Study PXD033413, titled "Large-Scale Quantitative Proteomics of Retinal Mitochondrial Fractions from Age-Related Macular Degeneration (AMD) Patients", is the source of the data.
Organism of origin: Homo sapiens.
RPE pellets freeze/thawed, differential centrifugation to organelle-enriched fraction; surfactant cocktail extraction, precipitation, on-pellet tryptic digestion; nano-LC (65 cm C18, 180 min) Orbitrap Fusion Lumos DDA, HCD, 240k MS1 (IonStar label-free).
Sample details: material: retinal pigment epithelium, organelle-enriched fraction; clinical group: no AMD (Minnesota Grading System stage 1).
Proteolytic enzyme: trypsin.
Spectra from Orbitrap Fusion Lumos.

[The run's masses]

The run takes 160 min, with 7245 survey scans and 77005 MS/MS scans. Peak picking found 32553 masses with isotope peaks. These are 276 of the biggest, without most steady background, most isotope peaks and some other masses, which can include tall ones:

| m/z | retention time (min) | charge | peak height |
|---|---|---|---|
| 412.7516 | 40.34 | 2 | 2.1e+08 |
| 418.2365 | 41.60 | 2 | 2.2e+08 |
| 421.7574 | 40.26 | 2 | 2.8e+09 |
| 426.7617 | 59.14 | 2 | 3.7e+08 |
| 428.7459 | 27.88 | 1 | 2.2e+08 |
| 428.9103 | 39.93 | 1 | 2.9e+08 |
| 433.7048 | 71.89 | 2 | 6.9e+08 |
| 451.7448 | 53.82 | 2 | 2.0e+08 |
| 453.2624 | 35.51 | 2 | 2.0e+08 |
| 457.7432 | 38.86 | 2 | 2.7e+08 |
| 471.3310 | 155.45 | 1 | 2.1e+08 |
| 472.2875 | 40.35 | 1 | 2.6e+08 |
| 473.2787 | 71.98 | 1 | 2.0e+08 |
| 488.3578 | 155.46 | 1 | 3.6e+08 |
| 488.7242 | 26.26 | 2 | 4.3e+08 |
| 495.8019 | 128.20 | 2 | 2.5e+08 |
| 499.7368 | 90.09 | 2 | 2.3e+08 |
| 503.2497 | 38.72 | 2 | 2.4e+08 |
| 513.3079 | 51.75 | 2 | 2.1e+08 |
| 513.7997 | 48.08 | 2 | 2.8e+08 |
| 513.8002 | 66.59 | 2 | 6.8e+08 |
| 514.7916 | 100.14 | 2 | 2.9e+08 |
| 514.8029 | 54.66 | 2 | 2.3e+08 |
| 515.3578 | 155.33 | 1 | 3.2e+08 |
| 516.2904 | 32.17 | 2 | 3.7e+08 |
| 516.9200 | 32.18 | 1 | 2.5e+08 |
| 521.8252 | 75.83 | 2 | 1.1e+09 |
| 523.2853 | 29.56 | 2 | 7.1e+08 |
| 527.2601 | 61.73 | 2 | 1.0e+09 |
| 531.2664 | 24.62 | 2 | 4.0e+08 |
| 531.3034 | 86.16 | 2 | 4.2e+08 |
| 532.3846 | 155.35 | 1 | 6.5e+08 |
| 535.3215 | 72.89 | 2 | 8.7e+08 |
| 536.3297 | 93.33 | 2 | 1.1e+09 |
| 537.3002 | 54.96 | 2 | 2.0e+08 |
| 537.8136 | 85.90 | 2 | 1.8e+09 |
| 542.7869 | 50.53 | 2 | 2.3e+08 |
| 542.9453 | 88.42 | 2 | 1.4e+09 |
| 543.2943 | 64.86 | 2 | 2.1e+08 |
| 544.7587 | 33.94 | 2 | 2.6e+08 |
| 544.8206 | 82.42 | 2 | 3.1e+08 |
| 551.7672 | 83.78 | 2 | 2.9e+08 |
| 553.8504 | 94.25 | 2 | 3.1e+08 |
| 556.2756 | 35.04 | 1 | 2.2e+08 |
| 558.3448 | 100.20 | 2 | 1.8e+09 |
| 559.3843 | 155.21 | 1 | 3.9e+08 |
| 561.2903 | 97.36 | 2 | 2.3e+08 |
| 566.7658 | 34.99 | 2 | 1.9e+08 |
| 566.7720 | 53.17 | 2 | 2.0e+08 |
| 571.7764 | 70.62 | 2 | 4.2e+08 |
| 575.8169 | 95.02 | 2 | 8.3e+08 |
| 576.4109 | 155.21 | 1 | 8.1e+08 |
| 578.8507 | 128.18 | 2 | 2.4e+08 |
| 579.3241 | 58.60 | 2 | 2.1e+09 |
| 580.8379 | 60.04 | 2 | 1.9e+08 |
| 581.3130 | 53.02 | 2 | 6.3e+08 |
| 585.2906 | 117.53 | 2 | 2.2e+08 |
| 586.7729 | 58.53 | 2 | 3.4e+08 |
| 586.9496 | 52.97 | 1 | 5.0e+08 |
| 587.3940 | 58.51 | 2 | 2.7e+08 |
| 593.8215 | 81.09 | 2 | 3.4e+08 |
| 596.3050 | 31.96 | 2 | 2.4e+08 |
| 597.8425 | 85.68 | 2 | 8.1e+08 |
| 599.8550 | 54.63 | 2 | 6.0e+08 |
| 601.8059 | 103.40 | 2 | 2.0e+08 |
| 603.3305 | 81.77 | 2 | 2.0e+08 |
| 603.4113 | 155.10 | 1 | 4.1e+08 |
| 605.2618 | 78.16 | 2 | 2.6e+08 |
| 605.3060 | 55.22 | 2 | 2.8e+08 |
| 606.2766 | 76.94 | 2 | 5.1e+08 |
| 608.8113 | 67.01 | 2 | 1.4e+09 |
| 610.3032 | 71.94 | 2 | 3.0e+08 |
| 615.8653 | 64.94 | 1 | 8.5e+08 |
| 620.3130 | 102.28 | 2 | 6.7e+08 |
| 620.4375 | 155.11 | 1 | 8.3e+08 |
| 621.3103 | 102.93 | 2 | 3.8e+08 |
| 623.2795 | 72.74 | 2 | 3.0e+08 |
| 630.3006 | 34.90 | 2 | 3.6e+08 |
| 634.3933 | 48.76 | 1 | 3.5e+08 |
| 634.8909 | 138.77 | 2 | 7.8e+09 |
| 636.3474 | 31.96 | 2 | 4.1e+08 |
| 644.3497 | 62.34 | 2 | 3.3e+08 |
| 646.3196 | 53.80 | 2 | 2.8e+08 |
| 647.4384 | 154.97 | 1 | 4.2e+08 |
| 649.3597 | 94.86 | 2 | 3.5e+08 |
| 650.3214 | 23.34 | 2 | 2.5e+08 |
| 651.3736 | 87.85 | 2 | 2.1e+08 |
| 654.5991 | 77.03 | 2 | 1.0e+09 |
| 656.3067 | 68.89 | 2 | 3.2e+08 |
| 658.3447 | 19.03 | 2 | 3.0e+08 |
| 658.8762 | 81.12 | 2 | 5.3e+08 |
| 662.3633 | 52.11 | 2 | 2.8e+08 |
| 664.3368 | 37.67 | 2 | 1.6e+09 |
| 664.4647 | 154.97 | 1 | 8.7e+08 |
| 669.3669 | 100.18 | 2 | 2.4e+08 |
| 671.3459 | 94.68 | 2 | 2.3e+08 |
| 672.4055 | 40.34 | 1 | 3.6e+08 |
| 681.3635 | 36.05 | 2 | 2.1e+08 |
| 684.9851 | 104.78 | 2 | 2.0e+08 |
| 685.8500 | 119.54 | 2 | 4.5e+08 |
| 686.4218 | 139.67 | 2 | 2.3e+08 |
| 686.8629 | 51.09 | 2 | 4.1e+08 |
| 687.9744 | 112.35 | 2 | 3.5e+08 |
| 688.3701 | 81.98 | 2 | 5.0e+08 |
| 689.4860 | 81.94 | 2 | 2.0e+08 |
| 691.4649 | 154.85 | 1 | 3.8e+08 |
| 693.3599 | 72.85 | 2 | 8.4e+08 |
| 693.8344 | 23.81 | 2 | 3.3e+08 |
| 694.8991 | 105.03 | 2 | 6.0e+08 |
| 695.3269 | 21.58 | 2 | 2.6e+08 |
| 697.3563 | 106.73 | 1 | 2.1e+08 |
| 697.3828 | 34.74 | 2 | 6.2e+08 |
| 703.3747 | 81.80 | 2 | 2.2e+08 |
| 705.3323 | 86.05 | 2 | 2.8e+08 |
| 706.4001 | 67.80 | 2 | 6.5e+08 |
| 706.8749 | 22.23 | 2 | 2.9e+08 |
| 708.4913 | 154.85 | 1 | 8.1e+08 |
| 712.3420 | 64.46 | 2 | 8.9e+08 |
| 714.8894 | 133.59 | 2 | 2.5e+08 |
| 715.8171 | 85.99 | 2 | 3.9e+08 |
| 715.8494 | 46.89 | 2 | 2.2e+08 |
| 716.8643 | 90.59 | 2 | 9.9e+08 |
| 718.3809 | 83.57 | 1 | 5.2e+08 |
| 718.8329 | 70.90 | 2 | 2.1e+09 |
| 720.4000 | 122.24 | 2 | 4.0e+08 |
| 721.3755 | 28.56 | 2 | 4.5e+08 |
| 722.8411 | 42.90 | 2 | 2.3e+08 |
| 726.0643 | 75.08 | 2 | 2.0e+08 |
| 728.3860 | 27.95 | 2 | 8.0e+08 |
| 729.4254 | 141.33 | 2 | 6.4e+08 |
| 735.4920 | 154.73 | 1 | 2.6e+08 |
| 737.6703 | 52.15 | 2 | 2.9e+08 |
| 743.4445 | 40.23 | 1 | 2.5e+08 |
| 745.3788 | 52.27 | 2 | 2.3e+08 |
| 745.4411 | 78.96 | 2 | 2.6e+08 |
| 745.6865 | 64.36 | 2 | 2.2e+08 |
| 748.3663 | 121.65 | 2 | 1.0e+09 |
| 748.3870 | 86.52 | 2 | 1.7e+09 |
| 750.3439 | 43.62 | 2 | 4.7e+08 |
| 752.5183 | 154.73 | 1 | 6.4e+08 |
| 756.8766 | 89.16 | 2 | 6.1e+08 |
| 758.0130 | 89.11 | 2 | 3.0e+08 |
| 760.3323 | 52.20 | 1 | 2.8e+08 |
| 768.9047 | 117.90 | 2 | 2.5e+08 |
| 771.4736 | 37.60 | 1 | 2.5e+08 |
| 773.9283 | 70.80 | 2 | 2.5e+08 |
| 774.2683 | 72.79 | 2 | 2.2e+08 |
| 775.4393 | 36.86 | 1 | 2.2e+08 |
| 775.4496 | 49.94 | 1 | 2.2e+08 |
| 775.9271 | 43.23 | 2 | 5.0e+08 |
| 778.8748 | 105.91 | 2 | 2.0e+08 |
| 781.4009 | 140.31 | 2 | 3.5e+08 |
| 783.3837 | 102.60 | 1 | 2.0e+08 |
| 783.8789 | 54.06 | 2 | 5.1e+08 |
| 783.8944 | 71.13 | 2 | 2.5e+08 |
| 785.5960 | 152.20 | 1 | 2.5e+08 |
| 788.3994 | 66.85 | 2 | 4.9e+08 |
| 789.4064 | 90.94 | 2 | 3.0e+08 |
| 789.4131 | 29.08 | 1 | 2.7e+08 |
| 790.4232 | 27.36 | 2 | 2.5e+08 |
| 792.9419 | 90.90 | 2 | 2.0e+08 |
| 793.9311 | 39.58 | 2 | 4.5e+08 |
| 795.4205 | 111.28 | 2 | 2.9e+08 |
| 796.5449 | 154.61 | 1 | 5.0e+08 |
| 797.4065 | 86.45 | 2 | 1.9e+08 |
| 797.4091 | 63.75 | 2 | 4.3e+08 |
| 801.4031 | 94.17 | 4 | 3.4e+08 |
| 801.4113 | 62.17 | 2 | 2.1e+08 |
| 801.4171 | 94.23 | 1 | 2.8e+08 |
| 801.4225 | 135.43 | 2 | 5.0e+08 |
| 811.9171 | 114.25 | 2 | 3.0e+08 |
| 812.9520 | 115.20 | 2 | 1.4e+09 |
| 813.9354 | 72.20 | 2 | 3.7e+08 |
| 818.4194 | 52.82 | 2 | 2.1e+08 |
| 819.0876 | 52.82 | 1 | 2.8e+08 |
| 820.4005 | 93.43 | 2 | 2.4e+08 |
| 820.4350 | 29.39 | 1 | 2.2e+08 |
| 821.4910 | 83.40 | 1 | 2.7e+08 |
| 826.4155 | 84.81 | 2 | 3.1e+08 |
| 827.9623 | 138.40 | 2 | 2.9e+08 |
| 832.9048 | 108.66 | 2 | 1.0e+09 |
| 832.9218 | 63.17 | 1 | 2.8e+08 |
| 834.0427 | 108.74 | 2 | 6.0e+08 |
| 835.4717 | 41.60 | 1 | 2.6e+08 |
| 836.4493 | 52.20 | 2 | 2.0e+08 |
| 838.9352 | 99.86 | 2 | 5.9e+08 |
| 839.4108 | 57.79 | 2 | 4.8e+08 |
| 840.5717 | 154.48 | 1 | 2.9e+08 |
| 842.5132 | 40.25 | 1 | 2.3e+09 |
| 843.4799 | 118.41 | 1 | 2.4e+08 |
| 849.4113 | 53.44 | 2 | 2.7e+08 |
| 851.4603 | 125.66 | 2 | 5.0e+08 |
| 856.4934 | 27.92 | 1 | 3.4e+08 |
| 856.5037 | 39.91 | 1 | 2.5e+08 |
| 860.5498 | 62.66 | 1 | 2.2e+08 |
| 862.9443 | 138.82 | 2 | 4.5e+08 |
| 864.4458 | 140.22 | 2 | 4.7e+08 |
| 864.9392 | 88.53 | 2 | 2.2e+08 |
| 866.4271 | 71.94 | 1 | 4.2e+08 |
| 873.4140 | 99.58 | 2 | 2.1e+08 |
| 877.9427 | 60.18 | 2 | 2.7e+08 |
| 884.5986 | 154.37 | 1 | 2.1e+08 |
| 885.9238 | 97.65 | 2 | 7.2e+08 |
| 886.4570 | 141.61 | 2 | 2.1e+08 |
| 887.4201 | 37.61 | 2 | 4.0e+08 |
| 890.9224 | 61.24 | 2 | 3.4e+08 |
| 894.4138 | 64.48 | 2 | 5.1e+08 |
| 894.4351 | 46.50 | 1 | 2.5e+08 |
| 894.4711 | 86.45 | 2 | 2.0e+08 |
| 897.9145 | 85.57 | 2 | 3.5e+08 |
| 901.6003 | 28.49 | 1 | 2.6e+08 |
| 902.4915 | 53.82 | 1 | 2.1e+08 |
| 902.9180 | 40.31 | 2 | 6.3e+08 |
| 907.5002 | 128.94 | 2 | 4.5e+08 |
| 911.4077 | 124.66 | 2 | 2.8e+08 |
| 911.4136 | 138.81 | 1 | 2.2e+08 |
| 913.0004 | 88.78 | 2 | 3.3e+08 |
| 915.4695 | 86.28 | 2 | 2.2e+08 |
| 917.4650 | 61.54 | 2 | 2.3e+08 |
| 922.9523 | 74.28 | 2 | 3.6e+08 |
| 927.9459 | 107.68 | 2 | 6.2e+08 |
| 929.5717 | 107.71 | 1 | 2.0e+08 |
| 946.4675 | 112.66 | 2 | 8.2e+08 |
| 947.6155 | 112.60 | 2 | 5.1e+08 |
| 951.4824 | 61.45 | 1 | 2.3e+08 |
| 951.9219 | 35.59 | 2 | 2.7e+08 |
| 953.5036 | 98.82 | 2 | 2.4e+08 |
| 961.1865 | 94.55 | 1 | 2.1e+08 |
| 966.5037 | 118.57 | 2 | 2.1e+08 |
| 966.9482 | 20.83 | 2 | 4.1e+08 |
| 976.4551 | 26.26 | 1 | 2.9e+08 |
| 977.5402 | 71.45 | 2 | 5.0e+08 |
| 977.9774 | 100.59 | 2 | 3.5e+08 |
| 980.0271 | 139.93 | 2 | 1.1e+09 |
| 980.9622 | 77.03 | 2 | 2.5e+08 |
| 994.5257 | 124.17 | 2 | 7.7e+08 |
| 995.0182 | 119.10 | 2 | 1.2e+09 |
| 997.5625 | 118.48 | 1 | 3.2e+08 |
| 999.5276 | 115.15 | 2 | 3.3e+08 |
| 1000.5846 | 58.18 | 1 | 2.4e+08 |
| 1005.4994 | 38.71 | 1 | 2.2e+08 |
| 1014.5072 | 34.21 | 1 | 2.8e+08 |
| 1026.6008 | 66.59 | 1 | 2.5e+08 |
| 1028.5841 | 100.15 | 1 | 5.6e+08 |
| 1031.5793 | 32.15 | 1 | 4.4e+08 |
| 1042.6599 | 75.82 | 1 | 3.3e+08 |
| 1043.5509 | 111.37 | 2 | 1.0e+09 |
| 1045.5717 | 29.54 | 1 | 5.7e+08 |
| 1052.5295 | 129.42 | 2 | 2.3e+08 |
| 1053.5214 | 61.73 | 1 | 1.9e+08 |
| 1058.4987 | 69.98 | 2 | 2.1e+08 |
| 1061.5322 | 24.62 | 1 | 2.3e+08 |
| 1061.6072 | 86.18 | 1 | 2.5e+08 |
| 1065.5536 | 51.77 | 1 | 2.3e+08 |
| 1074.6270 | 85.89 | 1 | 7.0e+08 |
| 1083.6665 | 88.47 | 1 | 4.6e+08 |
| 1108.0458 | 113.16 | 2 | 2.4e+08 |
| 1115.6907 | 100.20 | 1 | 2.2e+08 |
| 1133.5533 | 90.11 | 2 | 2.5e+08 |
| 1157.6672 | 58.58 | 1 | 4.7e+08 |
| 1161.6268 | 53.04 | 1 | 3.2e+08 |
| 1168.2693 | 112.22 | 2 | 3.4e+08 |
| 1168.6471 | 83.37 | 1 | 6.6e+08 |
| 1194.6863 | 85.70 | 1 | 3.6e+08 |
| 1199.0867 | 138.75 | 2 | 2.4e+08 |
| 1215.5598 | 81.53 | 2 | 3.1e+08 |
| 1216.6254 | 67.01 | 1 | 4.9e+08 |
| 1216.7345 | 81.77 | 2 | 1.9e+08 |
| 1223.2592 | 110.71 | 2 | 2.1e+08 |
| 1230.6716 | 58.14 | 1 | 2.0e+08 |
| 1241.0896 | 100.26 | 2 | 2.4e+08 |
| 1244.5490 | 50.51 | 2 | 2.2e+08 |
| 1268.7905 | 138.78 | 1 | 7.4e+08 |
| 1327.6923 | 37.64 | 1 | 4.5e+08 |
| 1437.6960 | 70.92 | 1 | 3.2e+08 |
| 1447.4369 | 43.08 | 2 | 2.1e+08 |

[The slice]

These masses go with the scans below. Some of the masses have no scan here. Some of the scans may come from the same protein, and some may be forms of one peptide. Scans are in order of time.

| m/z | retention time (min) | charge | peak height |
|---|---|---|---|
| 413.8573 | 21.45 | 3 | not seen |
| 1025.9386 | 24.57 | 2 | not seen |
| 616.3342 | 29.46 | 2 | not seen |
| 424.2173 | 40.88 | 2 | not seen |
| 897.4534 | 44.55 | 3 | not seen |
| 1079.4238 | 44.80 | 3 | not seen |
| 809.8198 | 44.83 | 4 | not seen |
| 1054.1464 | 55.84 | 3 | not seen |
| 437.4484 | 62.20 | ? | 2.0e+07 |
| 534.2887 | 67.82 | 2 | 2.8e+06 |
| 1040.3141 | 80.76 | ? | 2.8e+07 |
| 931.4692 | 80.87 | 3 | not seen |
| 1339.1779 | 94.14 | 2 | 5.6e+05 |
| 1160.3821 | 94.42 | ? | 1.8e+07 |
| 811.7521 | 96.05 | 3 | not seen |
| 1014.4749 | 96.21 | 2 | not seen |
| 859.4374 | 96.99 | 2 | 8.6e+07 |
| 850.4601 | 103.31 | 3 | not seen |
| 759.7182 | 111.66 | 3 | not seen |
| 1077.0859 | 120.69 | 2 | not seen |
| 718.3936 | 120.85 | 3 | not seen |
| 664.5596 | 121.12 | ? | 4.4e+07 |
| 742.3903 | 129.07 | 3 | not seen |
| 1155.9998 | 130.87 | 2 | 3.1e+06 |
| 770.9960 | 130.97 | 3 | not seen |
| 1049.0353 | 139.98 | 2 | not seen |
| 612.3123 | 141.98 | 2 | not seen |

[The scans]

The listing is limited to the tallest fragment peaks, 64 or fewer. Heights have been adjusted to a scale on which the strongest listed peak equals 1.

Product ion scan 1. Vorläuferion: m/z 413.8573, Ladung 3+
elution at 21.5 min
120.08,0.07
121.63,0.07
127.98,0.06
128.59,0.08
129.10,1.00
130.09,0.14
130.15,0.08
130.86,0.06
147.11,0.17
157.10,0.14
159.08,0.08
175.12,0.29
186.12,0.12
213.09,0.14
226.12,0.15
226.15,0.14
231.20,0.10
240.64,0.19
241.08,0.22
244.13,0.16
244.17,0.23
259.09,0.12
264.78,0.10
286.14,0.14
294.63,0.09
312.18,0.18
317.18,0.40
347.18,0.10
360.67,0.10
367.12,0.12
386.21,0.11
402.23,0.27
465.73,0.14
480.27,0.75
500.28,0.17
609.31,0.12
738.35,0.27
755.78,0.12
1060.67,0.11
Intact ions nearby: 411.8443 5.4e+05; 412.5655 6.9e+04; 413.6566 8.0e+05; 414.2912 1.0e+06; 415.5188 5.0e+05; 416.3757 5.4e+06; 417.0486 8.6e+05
Fragment matches: y1+ = 175.12, y2+ = 312.18, y4+ = 480.27, y4++ = 240.64, y5+ = 609.31, y6+ = 738.35, b2+ = 259.09, y6-H2O++ = 360.67, b2-H2O+ = 241.08, internal-SGV-H2O = 226.12, internal-SGV = 244.13, internal-GVE = 286.14
Call: EESGVEEPAHR, high, 99%
From: Phosphatidylinositol-3,5-bisphosphate 3-phosphatase MTMR3 (MTMR3, Q13615)

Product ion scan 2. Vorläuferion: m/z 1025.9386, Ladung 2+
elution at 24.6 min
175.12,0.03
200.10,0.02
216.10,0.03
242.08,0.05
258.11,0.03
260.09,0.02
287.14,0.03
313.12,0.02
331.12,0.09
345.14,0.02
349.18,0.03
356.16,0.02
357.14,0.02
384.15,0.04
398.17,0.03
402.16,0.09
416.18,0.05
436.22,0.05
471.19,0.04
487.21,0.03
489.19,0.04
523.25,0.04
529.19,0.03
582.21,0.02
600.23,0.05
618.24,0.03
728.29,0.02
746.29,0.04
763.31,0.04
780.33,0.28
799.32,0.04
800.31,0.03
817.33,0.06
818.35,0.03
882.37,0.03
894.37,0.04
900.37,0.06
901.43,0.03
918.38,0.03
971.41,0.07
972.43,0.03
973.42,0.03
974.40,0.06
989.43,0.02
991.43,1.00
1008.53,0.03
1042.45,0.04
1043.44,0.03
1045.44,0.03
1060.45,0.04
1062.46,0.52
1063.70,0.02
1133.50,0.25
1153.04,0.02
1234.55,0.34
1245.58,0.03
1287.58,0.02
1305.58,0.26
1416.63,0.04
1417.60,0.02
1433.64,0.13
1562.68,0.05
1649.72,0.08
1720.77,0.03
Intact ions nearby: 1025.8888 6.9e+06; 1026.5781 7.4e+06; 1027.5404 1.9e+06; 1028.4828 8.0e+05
Fragment matches: y1+ = 175.12, y3+ = 349.18, y4+ = 436.22, y5+ = 523.25, y7+ = 780.33, y8+ = 894.37, y9+ = 991.43, y10+ = 1062.46, y11+ = 1133.50, y12+ = 1234.55, y13+ = 1305.58, y14+ = 1433.64, y15+ = 1562.68, y16+ = 1649.72, y17+ = 1720.77, b3+ = 260.09, b4+ = 331.12, b5+ = 402.16, b6+ = 489.19, b7+ = 618.24, b8+ = 746.29, b9+ = 817.33, b10+ = 918.38, b12+ = 1060.45, y7-NH3+ = 763.31, y9-H2O+ = 973.42, y9-NH3+ = 974.40, y10-NH3+ = 1045.44, y13-H2O+ = 1287.58, b3-H2O+ = 242.08, b4-H2O+ = 313.12, b5-H2O+ = 384.15, b6-H2O+ = 471.19, b7-H2O+ = 600.23, b8-H2O+ = 728.29, b9-H2O+ = 799.32, b10-H2O+ = 900.37, b11-H2O+ = 971.41, b12-H2O+ = 1042.45, b12-NH3+ = 1043.44, internal-QA = 200.10, internal-SGA = 216.10, internal-EQ = 258.11, internal-SGAA = 287.14, internal-SEQ = 345.14, internal-ASEQ = 416.18
Call: DSGAASEQATAAPNPC[+57.0215]SSSSR, high, 99%
From: Lipase maturation factor 2 (LMF2, Q9BU23)

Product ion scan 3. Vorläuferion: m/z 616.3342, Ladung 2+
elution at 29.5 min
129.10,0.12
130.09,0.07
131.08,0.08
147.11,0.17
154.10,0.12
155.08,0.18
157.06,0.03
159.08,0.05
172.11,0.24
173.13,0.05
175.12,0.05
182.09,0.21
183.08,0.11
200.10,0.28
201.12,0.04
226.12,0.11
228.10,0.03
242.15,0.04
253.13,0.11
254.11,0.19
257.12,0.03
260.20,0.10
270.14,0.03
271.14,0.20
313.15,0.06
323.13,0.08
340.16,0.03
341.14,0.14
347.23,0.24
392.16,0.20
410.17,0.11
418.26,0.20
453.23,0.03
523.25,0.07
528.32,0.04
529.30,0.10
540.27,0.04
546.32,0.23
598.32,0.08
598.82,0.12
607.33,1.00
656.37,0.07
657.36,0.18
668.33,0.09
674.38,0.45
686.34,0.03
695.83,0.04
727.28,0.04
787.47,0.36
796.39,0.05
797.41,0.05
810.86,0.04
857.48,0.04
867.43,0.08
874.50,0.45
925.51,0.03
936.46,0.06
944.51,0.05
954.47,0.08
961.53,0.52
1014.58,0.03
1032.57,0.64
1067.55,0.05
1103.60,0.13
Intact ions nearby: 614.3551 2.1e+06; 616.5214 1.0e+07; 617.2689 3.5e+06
Fragment matches: y1+ = 147.11, y2+ = 260.20, y3+ = 347.23, y4+ = 418.26, y5+ = 546.32, y6+ = 674.38, y7+ = 787.47, y8+ = 874.50, y9+ = 961.53, y10+ = 1032.57, y11+ = 1103.60, b2+ = 200.10, b3+ = 271.14, b7+ = 686.34, y1-H2O+ = 129.10, y1-NH3+ = 130.09, y5-H2O+ = 528.32, y5-NH3+ = 529.30, y6-H2O+ = 656.37, y6-NH3+ = 657.36, y8-NH3+ = 857.48, y9-NH3+ = 944.51, b2-H2O+ = 182.09, b2-NH3+ = 183.08, b3-H2O+ = 253.13, b3-NH3+ = 254.11, b4-H2O+ = 340.16, b4-NH3+ = 341.14, b6-H2O+ = 540.27, b7-H2O+ = 668.33, b8-H2O+ = 796.39, b9-H2O+ = 867.43, b10-H2O+ = 954.47, b11-H2O+ = 1067.55, a2+ = 172.11, precursor-H2O++ = 607.33, internal-AS-CO = 131.08, internal-AS = 159.08, internal-SL-CO = 173.13, internal-SL = 201.12, internal-LQ = 242.15, internal-QQ = 257.12
Call: QAASSLQQASLK, high, 99%
From: Stress-70 protein, mitochondrial (HSPA9, P38646)

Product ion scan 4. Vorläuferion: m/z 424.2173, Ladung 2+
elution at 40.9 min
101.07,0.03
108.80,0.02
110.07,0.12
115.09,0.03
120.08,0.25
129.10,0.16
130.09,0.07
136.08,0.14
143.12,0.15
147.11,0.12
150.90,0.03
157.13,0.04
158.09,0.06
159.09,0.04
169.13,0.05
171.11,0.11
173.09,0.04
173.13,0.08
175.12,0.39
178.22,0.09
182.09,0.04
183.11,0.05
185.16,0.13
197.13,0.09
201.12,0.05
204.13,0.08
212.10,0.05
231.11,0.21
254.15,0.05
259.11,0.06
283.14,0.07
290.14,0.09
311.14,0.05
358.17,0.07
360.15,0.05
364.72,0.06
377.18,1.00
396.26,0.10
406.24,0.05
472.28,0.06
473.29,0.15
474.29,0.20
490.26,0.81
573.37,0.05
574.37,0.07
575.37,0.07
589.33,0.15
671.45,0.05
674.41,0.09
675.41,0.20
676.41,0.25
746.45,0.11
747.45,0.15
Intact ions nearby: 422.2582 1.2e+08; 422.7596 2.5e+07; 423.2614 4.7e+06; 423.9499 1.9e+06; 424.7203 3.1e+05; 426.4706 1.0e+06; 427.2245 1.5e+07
Fragment matches: y1+ = 175.12, y4+ = 490.26, y5+ = 589.33, b2+ = 259.11, b3+ = 358.17, y1-NH3+ = 158.09, a2+ = 231.11, Imm-Q = 101.07, Imm-F = 120.08
Call: [-17.0265]-QFVSDLR, medium, 75%
From: Asialoglycoprotein receptor 1 (ASGR1, P07306), if the peptide is right

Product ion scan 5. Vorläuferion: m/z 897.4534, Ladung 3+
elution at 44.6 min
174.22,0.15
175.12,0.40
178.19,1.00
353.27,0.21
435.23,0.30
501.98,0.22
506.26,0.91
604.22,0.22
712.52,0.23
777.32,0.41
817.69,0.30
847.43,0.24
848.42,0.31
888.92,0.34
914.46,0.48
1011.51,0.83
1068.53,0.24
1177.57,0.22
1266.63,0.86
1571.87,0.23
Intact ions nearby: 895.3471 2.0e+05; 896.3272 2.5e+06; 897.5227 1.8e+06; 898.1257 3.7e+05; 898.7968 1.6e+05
Fragment matches: y1+ = 175.12, y9+ = 914.46, y10+ = 1011.51, y10++ = 506.26, y13+ = 1266.63, b4+ = 435.23, b11+ = 1068.53
Call: PSLHPPPSPGTPSATPASPPASATPSQR, low, 60%
From: Taperin (TPRN, Q4KMQ1), if the peptide is right

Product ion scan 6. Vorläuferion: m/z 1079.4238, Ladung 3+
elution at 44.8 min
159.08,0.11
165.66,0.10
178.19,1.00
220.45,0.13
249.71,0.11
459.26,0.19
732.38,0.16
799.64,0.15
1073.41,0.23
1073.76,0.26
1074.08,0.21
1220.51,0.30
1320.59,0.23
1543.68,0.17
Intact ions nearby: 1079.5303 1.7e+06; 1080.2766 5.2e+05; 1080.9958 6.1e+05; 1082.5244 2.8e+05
Fragment matches: y4+ = 459.26, y6+ = 732.38, y10+ = 1220.51, y13+ = 1543.68, precursor-NH3+++ = 1073.41
Call: EDKEDEEDEEDDDVSHVDEEDC[+57.0215]LGVQR via the M+1 peak, low, 60%
From: Peroxisomal membrane protein PEX14 (PEX14, O75381), if the peptide is right

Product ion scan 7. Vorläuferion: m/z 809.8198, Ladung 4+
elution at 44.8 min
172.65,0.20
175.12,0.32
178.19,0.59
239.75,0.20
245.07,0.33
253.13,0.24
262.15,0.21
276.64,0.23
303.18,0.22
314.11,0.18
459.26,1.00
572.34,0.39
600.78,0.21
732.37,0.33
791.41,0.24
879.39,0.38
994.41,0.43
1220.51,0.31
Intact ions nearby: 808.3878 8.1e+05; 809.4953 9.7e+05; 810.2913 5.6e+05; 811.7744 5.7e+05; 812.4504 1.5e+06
Fragment matches: y1+ = 175.12, y2+ = 303.18, y4+ = 459.26, y5+ = 572.34, y6+ = 732.37, y10+ = 1220.51, y15++ = 879.39, y17++ = 994.41, b2+ = 245.07
Call: EDKEDEEDEEDDDVSHVDEEDC[+57.0215]LGVQR via the M+1 peak, fairly high, 90%
From: Peroxisomal membrane protein PEX14 (PEX14, O75381)

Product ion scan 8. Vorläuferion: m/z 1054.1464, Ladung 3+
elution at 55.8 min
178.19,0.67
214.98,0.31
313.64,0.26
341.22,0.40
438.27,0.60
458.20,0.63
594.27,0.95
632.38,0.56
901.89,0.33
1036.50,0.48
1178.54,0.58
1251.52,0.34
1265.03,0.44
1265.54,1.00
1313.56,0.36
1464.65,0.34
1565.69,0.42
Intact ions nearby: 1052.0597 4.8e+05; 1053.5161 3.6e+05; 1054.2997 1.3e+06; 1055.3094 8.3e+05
Fragment matches: y3+ = 341.22, y4+ = 438.27, y6+ = 632.38, b4+ = 458.20, b10++ = 594.27, b23++ = 1265.03, b24++ = 1313.56
Call: RADDFPVRDDPSDVTDEDEGPAEPPPPPK, low, 60%
From: Rab-like protein 6 (RABL6, Q3YEC7), if the peptide is right

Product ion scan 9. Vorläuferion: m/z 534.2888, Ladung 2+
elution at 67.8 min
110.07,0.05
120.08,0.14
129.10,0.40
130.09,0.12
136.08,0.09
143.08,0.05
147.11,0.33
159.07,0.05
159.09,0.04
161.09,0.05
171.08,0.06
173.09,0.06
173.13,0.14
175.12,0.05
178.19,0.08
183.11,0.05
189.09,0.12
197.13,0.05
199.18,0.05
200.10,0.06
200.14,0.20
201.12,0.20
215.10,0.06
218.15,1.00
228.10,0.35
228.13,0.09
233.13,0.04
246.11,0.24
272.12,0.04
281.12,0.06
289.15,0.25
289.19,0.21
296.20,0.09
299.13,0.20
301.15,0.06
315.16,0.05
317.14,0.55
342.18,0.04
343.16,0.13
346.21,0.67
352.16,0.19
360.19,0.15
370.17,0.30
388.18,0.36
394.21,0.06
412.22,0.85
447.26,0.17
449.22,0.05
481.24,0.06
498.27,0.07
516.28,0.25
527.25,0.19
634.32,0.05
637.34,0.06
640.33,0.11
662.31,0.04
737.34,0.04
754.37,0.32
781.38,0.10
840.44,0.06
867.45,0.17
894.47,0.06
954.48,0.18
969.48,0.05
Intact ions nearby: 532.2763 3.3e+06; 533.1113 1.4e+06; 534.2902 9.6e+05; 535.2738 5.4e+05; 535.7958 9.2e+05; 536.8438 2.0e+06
Fragment matches: y1+ = 147.11, y2+ = 218.15, y3+ = 315.16, y4+ = 412.22, y5+ = 527.25, y6+ = 640.33, y7+ = 754.37, y8+ = 867.45, y9+ = 954.48, b2+ = 201.12, y1-H2O+ = 129.10, y1-NH3+ = 130.09, y2-H2O+ = 200.14, y4-H2O+ = 394.21, y7-NH3+ = 737.34, b2-H2O+ = 183.11, b3-H2O+ = 296.20, a2+ = 173.13, internal-NID = 343.16
Call: LSLNIDPD[-18.0106]AK, fairly high, 90%
From: Endoplasmin (HSP90B1, P14625)

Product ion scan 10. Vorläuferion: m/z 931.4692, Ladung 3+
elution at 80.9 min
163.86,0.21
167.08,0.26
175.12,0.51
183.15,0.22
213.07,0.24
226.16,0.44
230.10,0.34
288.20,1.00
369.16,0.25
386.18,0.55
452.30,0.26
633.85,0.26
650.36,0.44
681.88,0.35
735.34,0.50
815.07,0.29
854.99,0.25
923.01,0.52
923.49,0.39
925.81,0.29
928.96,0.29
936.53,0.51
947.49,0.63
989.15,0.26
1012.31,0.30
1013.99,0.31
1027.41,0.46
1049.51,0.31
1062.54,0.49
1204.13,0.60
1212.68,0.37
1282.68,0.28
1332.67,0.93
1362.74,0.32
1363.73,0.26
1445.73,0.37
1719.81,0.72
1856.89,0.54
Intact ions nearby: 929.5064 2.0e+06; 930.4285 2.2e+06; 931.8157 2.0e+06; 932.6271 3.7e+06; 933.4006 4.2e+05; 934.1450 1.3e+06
Fragment matches: y1+ = 175.12, y2+ = 288.20, y6+ = 735.34, y8+ = 947.49, y9+ = 1062.54, y13+ = 1332.67, y14+ = 1445.73, y17+ = 1719.81, y18+ = 1856.89, y18++ = 928.96, y20++ = 1013.99, y21++ = 1049.51, y24++ = 1204.13, b3+ = 386.18, b9+ = 936.53, b3-NH3+ = 369.16, a2+ = 230.10, precursor-NH3+++ = 925.81, internal-PK = 226.16
Call: C[+57.0215]PKPVIAAVHGGC[+57.0215]IGGGVDLVTAC[+57.0215]DIR, fairly high, 90%
From: Delta(3,5)-Delta(2,4)-dienoyl-CoA isomerase, mitochondrial (ECH1, Q13011)

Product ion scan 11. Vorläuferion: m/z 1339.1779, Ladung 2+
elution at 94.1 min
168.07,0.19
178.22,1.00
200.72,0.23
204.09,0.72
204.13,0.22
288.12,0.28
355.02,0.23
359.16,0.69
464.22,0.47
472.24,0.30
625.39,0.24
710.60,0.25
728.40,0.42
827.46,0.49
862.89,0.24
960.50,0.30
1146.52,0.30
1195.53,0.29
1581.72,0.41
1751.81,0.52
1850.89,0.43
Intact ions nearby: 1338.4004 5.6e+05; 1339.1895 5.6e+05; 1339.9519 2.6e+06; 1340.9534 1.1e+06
Fragment matches: y2+ = 204.13, y4+ = 464.22, y11+ = 1195.53, y15+ = 1581.72, y17+ = 1751.81, y18+ = 1850.89, b3+ = 288.12, b4+ = 359.16, b5+ = 472.24, b8+ = 728.40, b9+ = 827.46
Call: ASEAIKGAVVGIDLGTTNSC[+57.0215]VAVMEGK, fairly high, 90%
From: Stress-70 protein, mitochondrial (HSPA9, P38646)

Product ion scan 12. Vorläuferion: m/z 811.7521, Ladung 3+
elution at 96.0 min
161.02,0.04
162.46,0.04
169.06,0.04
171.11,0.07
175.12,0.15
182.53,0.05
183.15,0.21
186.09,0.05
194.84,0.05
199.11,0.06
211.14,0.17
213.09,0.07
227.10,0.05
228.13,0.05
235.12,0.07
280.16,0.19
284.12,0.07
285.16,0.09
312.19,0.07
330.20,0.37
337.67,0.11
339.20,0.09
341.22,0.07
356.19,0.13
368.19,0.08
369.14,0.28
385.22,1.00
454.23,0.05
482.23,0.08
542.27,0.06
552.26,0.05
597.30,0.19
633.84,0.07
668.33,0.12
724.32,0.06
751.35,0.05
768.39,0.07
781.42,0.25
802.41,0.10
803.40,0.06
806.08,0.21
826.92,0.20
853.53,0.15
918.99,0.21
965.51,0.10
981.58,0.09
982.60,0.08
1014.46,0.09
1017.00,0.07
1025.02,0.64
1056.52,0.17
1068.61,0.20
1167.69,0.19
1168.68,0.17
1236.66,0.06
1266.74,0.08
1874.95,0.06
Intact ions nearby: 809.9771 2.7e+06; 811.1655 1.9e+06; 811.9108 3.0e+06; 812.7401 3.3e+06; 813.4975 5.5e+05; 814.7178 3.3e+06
Fragment matches: y1+ = 175.12, y4++ = 280.16, y5++ = 337.67, y14++ = 826.92, y16++ = 918.99, y18++ = 1025.02, b3+ = 385.22, b5+ = 597.30, b6+ = 668.33, b7+ = 781.42, b9+ = 965.51, b17+ = 1874.95, y4-NH3+ = 542.27, y8-NH3+ = 1014.46, b3-NH3+ = 368.19, precursor-NH3+++ = 806.08, internal-IP-CO = 183.15, internal-IP = 211.14, internal-DP = 213.09, internal-QV = 228.13, internal-PDA = 284.12, internal-PIQ = 339.20, internal-IQV = 341.22
Call: RLDPDAIPSPIQVIEDDRNNR, fairly high, 90%
From: Protein transport protein Sec24C (SEC24C, P53992)

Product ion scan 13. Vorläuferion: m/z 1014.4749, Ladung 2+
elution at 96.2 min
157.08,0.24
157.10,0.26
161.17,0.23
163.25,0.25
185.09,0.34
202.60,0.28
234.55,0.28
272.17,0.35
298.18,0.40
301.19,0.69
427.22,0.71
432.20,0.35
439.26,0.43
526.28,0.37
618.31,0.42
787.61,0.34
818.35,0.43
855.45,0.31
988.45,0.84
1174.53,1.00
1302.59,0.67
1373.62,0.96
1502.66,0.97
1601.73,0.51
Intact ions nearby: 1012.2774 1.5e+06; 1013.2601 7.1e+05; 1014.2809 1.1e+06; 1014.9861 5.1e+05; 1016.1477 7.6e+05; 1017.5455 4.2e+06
Fragment matches: y2+ = 272.17, y3+ = 432.20, y7+ = 818.35, y9+ = 988.45, y10+ = 1174.53, y11+ = 1302.59, y12+ = 1373.62, y13+ = 1502.66, y14+ = 1601.73, b2+ = 185.09, b3+ = 298.18, b4+ = 427.22, b5+ = 526.28, a2+ = 157.10, internal-PLEV = 439.26
Call: SPLEVEAQWAVEEGAC[+57.0215]PR, high, 99%
From: Taperin (TPRN, Q4KMQ1)

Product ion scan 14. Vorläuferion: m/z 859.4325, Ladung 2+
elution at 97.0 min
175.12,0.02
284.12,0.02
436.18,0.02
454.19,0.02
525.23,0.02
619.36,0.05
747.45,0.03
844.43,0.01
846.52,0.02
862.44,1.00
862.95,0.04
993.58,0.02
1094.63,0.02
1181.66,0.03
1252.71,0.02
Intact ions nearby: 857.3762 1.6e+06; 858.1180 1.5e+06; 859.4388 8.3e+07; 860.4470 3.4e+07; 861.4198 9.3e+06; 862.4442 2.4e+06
Fragment matches: y9+ = 862.44, y9-H2O+ = 844.43
Call: QWPTKSQTDRGASAGK, low, 60%
From: Splicing regulator SDE2 (SDE2, Q6IQ49), if the peptide is right

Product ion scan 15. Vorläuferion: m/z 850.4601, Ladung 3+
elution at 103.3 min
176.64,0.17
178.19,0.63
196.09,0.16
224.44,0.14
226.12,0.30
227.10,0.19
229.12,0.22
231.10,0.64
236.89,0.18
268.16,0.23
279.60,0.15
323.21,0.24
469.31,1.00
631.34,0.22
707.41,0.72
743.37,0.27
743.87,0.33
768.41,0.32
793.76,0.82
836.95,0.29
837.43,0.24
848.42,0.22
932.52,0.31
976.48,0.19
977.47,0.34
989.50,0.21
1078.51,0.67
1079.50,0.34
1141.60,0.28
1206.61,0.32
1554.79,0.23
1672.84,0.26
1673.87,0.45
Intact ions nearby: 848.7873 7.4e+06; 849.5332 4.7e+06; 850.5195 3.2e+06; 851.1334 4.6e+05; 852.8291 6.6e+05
Fragment matches: y7+ = 848.42, y8+ = 977.47, y9+ = 1078.51, y10+ = 1206.61, y14+ = 1672.84, y14++ = 836.95, y20++ = 1141.60, y21+++ = 793.76, b3+ = 268.16
Call: VAPPGLTQIPQIQKTEISFRPND, fairly high, 90%
From: Sodium/potassium-transporting ATPase subunit beta-1 (ATP1B1, P05026)

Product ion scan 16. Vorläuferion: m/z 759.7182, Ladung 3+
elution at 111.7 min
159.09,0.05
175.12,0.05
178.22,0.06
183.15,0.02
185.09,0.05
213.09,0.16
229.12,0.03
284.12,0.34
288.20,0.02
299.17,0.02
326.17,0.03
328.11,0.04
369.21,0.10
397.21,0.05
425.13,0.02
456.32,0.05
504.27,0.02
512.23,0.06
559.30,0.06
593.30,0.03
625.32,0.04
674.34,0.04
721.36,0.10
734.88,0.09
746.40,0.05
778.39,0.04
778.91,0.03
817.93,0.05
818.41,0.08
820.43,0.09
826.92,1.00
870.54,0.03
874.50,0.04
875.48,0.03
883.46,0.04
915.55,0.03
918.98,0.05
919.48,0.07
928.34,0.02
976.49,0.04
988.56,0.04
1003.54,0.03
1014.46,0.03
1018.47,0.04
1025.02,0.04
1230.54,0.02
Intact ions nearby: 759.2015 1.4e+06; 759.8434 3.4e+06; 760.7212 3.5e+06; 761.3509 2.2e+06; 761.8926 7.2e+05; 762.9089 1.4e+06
Compared with scan 12, the neutral mass is about 156.10 Da lighter. The peaks in common include that scan's y1+, y14++, y16++ and y18++. Shifted by that mass: scan 12's b3+ to 229.12 (b2+ here), b6+ to 512.23 (b5+ here), b7+ to 625.32 (b6+ here).
Fragment matches: y1+ = 175.12, y4+ = 559.30, y5+ = 674.34, y12++ = 734.88, y13++ = 778.39, y14++ = 826.92, y15++ = 883.46, y16++ = 918.98, y17++ = 976.49, y18++ = 1025.02, b2+ = 229.12, b3+ = 326.17, b5+ = 512.23, b6+ = 625.32, y8-NH3+ = 1014.46, y14-NH3++ = 818.41, internal-PS = 185.09, internal-DP = 213.09, internal-PDA = 284.12, internal-DPD = 328.11, internal-AIPS = 369.21, internal-PDAI = 397.21, y16++ iso1 = 919.48
Call: LDPDAIPSPIQVIEDDRNNR, high, 99%
From: Protein transport protein Sec24C (SEC24C, P53992)

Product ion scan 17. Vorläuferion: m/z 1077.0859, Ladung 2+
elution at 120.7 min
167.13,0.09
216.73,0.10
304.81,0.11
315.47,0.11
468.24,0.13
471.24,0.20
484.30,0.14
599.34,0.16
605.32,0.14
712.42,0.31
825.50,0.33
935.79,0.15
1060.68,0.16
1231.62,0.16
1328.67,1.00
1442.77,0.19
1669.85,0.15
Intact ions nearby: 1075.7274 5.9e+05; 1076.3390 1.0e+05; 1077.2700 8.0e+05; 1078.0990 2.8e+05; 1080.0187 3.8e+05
Fragment matches: y5+ = 605.32, y11+ = 1231.62, y12+ = 1328.67, y15+ = 1669.85, b4+ = 484.30, b5+ = 599.34, b6+ = 712.42, b7+ = 825.50, internal-PLQE = 468.24
Call: KLELDILPLQEANAELSEK, fairly high, 90%
From: Nucleoprotein TPR (TPR, P12270)

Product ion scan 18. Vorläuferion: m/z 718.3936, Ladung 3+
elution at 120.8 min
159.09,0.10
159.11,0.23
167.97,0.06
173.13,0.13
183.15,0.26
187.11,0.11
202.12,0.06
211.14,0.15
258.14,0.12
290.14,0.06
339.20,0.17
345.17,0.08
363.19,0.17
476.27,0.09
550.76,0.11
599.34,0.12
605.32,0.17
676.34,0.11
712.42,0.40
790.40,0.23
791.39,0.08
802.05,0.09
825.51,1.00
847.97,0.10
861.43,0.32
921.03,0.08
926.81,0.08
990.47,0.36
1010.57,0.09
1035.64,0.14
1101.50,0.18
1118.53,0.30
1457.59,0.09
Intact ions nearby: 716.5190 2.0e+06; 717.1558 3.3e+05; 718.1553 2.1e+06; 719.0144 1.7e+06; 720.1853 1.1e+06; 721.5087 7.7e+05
The same neutral mass as scan 17, in a different charge state and at about the same time. Recurring here: scan 17's b5+, b6+, b7+ and y5+.
Fragment matches: y3+ = 363.19, y4+ = 476.27, y5+ = 605.32, y6+ = 676.34, y7+ = 790.40, y8+ = 861.43, y9+ = 990.47, y10+ = 1118.53, b5+ = 599.34, b6+ = 712.42, b7+ = 825.51, b9+ = 1035.64, y2-H2O+ = 258.14, y3-H2O+ = 345.17, y10-NH3+ = 1101.50, y10-H2O++ = 550.76, internal-LP-CO = 183.15, internal-LP = 211.14, internal-PLQ = 339.20
Call: KLELDILPLQEANAELSEK, high, 99%
From: Nucleoprotein TPR (TPR, P12270)

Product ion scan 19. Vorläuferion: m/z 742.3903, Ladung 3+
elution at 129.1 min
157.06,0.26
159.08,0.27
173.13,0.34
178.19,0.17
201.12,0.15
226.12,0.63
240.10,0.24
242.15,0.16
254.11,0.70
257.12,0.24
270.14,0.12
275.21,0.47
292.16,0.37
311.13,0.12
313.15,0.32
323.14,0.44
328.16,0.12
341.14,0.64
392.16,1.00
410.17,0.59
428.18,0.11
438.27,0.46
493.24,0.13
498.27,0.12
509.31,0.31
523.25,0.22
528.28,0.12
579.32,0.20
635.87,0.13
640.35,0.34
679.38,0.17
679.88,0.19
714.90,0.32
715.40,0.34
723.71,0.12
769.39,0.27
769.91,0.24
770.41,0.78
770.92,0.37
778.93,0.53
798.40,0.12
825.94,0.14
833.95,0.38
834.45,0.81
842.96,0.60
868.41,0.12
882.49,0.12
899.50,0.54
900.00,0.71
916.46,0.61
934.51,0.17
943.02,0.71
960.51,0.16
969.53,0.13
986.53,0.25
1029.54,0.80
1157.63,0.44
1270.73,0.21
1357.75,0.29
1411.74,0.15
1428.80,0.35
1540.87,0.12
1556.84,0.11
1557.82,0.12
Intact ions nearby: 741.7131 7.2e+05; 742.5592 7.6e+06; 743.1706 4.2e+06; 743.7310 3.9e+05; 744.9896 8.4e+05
Fragment matches: y2+ = 275.21, y3+ = 438.27, y4+ = 509.31, y5+ = 640.35, y6+ = 769.39, y7+ = 916.46, y8+ = 1029.54, y9+ = 1157.63, y9++ = 579.32, y10+ = 1270.73, y10++ = 635.87, y11+ = 1357.75, y11++ = 679.38, y12+ = 1428.80, y12++ = 714.90, y13+ = 1556.84, y13++ = 778.93, y14++ = 842.96, y15++ = 899.50, y16++ = 943.02, y17++ = 986.53, b3+ = 254.11, b4+ = 341.14, b5+ = 428.18, b9+ = 868.41, y13-H2O++ = 769.91, y13-NH3++ = 770.41, y14-H2O++ = 833.95, y14-NH3++ = 834.45, y16-NH3++ = 934.51, b4-H2O+ = 323.14, b5-H2O+ = 410.17, b6-H2O+ = 523.25, a3+ = 226.12, a4+ = 313.15, internal-AS = 159.08, internal-SL-CO = 173.13, internal-SL = 201.12, internal-LQ = 242.15, internal-QQ = 257.12, internal-YK = 292.16, internal-QQA = 328.16, y11++ iso1 = 679.88, y12++ iso1 = 715.40, y15++ iso1 = 900.00
Call: [-17.0265]-QAASSLQQASLKLFEMAYKK, high, 99%
From: Stress-70 protein, mitochondrial (HSPA9, P38646)

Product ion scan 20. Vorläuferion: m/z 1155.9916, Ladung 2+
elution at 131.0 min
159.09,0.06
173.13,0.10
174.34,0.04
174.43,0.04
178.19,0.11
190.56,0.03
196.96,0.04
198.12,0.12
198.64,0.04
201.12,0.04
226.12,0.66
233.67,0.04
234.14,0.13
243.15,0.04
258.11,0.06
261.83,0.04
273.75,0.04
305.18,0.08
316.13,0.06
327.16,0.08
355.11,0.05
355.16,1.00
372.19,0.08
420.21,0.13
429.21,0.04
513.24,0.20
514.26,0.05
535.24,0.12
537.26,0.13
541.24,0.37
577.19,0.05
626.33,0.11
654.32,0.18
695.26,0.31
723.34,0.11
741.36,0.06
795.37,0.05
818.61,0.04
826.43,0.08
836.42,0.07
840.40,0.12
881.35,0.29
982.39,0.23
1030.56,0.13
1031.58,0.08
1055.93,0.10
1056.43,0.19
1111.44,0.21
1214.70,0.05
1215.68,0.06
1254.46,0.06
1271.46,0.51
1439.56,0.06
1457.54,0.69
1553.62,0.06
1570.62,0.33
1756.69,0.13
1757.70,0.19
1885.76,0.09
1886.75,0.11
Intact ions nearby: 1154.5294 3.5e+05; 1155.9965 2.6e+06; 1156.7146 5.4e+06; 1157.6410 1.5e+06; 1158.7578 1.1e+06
Fragment matches: y2+ = 234.14, y3+ = 305.18, y4+ = 420.21, y5+ = 535.24, y6+ = 695.26, y7+ = 881.35, y8+ = 982.39, y9+ = 1111.44, y10+ = 1271.46, y11+ = 1457.54, y12+ = 1570.62, y13+ = 1756.69, y14+ = 1885.76, y16++ = 1055.93, b2+ = 201.12, b6+ = 741.36, b5-H2O+ = 537.26, b6-H2O+ = 723.34, b7-H2O+ = 836.42, a2+ = 173.13, internal-PQ-CO = 198.12, internal-PQ = 226.12, internal-QE = 258.11, internal-EW = 316.13, internal-PQE = 355.16, internal-EWL = 429.21, internal-PQEW = 541.24, internal-PQEWL = 654.32, internal-PQEWLW = 840.40, Imm-W = 159.09, y16++ iso1 = 1056.43, y13+ iso1 = 1757.70
Call: SLPQEWLWC[+57.0215]ETWC[+57.0215]DDASK, high, 99%
From: UDP-glucose:glycoprotein glucosyltransferase 1 (UGGT1, Q9NYU2)

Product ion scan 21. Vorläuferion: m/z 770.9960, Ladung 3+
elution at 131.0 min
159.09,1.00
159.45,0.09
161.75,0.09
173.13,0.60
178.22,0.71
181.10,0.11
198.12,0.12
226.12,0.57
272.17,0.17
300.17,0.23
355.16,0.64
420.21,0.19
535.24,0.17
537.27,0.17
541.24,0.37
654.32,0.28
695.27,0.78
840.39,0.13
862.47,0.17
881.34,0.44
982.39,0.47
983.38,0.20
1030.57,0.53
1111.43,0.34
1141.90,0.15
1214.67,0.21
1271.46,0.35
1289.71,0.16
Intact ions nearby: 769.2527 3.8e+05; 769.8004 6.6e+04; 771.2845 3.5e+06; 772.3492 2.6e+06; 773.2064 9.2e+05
Same neutral mass as scan 20, in a different charge state and at about the same time. Recurring here: scan 20's y4+, y5+, y6+, y7+, y8+, y9+ and y10+.
Fragment matches: y4+ = 420.21, y5+ = 535.24, y6+ = 695.27, y7+ = 881.34, y8+ = 982.39, y9+ = 1111.43, y10+ = 1271.46, b5-H2O+ = 537.27, a2+ = 173.13, internal-PQ-CO = 198.12, internal-PQ = 226.12, internal-WL-CO = 272.17, internal-WL = 300.17, internal-PQE = 355.16, internal-PQEW = 541.24, internal-PQEWL = 654.32, Imm-W = 159.09
Call: SLPQEWLWC[+57.0215]ETWC[+57.0215]DDASK, fairly high, 90%
From: UDP-glucose:glycoprotein glucosyltransferase 1 (UGGT1, Q9NYU2)

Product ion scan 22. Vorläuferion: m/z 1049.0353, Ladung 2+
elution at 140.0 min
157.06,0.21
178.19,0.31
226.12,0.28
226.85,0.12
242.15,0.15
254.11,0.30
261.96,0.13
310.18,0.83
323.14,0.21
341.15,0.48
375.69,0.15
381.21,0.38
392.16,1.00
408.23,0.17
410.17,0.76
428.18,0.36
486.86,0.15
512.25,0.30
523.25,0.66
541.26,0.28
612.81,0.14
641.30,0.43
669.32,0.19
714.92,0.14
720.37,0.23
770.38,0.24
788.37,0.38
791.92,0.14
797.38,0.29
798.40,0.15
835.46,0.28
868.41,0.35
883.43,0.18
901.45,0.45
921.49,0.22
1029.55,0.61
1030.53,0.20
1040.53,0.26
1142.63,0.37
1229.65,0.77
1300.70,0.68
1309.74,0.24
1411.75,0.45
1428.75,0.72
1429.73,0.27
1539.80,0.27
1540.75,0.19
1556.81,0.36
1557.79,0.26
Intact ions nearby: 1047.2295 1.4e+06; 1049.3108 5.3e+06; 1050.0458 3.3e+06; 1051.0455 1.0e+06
Against scan 19, this peptide measures about 128.09 Da lighter. Shared peaks include scan 19's b3+, b4+, b5+ and b9+. Shifted by that mass: that scan's y3+ to 310.18 (y2+ here), y4+ to 381.21 (y3+ here), y5+ to 512.25 (y4+ here), y6+ to 641.30 (y5+ here), y7+ to 788.37 (y6+ here).
Fragment matches: y2+ = 310.18, y3+ = 381.21, y4+ = 512.25, y5+ = 641.30, y6+ = 788.37, y7+ = 901.45, y8+ = 1029.55, y9+ = 1142.63, y10+ = 1229.65, y11+ = 1300.70, y12+ = 1428.75, y13+ = 1556.81, y14++ = 835.46, b3+ = 254.11, b4+ = 341.15, b5+ = 428.18, b6+ = 541.26, b7+ = 669.32, b8+ = 797.38, b9+ = 868.41, y7-H2O+ = 883.43, y12-NH3+ = 1411.75, y13-NH3+ = 1539.80, b4-H2O+ = 323.14, b5-H2O+ = 410.17, b6-H2O+ = 523.25, b14-NH3++ = 720.37, a3+ = 226.12, precursor-NH3++ = 1040.53, internal-LQ = 242.15
Call: [-17.0265]-QAASSLQQASLKLFEMAYK, high, 99%
From: Stress-70 protein, mitochondrial (HSPA9, P38646)

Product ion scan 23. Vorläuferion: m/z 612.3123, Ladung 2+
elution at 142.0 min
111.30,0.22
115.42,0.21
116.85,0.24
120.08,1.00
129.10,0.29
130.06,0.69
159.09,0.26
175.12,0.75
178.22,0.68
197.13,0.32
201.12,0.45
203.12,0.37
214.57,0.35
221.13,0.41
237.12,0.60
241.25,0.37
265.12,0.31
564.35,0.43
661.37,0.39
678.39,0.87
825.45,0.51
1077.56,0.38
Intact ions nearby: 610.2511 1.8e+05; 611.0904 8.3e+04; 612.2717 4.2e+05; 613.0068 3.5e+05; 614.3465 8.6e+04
Fragment matches: y1+ = 175.12, y4+ = 564.35, y5+ = 678.39, y6+ = 825.45, y5-NH3+ = 661.37, Imm-F = 120.08, Imm-W = 159.09
Call: [-17.0265]-QWTFNYILR, fairly high, 90%
From: Rab-like protein 6 (RABL6, Q3YEC7)

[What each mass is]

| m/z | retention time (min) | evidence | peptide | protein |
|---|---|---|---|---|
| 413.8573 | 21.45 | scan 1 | EESGVEEPAHR | MTMR3 |
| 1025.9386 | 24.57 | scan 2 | DSGAASEQATAAPNPC[+57.0215]SSSSR | LMF2 |
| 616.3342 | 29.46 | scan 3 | QAASSLQQASLK | HSPA9 |
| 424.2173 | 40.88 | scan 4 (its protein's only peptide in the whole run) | [-17.0265]-QFVSDLR (uncertain) | ASGR1, if the peptide is right (rests on one peptide) |
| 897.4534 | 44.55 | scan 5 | PSLHPPPSPGTPSATPASPPASATPSQR (uncertain) | TPRN, if the peptide is right |
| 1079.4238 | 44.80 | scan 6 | EDKEDEEDEEDDDVSHVDEEDC[+57.0215]LGVQR via the M+1 peak (uncertain) | PEX14, if the peptide is right |
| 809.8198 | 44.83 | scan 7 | EDKEDEEDEEDDDVSHVDEEDC[+57.0215]LGVQR via the M+1 peak | PEX14 |
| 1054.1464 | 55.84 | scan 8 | RADDFPVRDDPSDVTDEDEGPAEPPPPPK (uncertain) | RABL6, if the peptide is right |
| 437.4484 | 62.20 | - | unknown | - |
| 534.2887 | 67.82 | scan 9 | LSLNIDPD[-18.0106]AK | HSP90B1 |
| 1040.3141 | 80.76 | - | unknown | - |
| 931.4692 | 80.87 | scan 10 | C[+57.0215]PKPVIAAVHGGC[+57.0215]IGGGVDLVTAC[+57.0215]DIR | ECH1 |
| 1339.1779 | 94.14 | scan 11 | ASEAIKGAVVGIDLGTTNSC[+57.0215]VAVMEGK | HSPA9 |
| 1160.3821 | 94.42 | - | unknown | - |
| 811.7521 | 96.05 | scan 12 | RLDPDAIPSPIQVIEDDRNNR | SEC24C |
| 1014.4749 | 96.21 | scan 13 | SPLEVEAQWAVEEGAC[+57.0215]PR | TPRN |
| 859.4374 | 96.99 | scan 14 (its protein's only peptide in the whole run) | QWPTKSQTDRGASAGK (uncertain) | SDE2, if the peptide is right (rests on one peptide) |
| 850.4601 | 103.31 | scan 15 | VAPPGLTQIPQIQKTEISFRPND | ATP1B1 |
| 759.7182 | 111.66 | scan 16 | LDPDAIPSPIQVIEDDRNNR | SEC24C |
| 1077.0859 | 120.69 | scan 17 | KLELDILPLQEANAELSEK | TPR |
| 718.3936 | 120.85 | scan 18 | KLELDILPLQEANAELSEK | TPR |
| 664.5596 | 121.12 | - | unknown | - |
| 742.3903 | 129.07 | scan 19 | [-17.0265]-QAASSLQQASLKLFEMAYKK | HSPA9 |
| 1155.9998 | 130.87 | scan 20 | SLPQEWLWC[+57.0215]ETWC[+57.0215]DDASK | UGGT1 |
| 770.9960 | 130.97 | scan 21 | SLPQEWLWC[+57.0215]ETWC[+57.0215]DDASK | UGGT1 |
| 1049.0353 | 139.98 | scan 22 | [-17.0265]-QAASSLQQASLKLFEMAYK | HSPA9 |
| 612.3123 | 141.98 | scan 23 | [-17.0265]-QWTFNYILR | RABL6 |

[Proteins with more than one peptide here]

- Scans 3, 11, 19 and 22: 4 peptides of Stress-70 protein, mitochondrial (HSPA9, P38646). These scans cover residues 47-73 and 635-654 of its 679 residues.
- Scans 12 and 16: 2 peptides of Protein transport protein Sec24C (SEC24C, P53992). These scans cover residues 320-340 of its 1094 residues.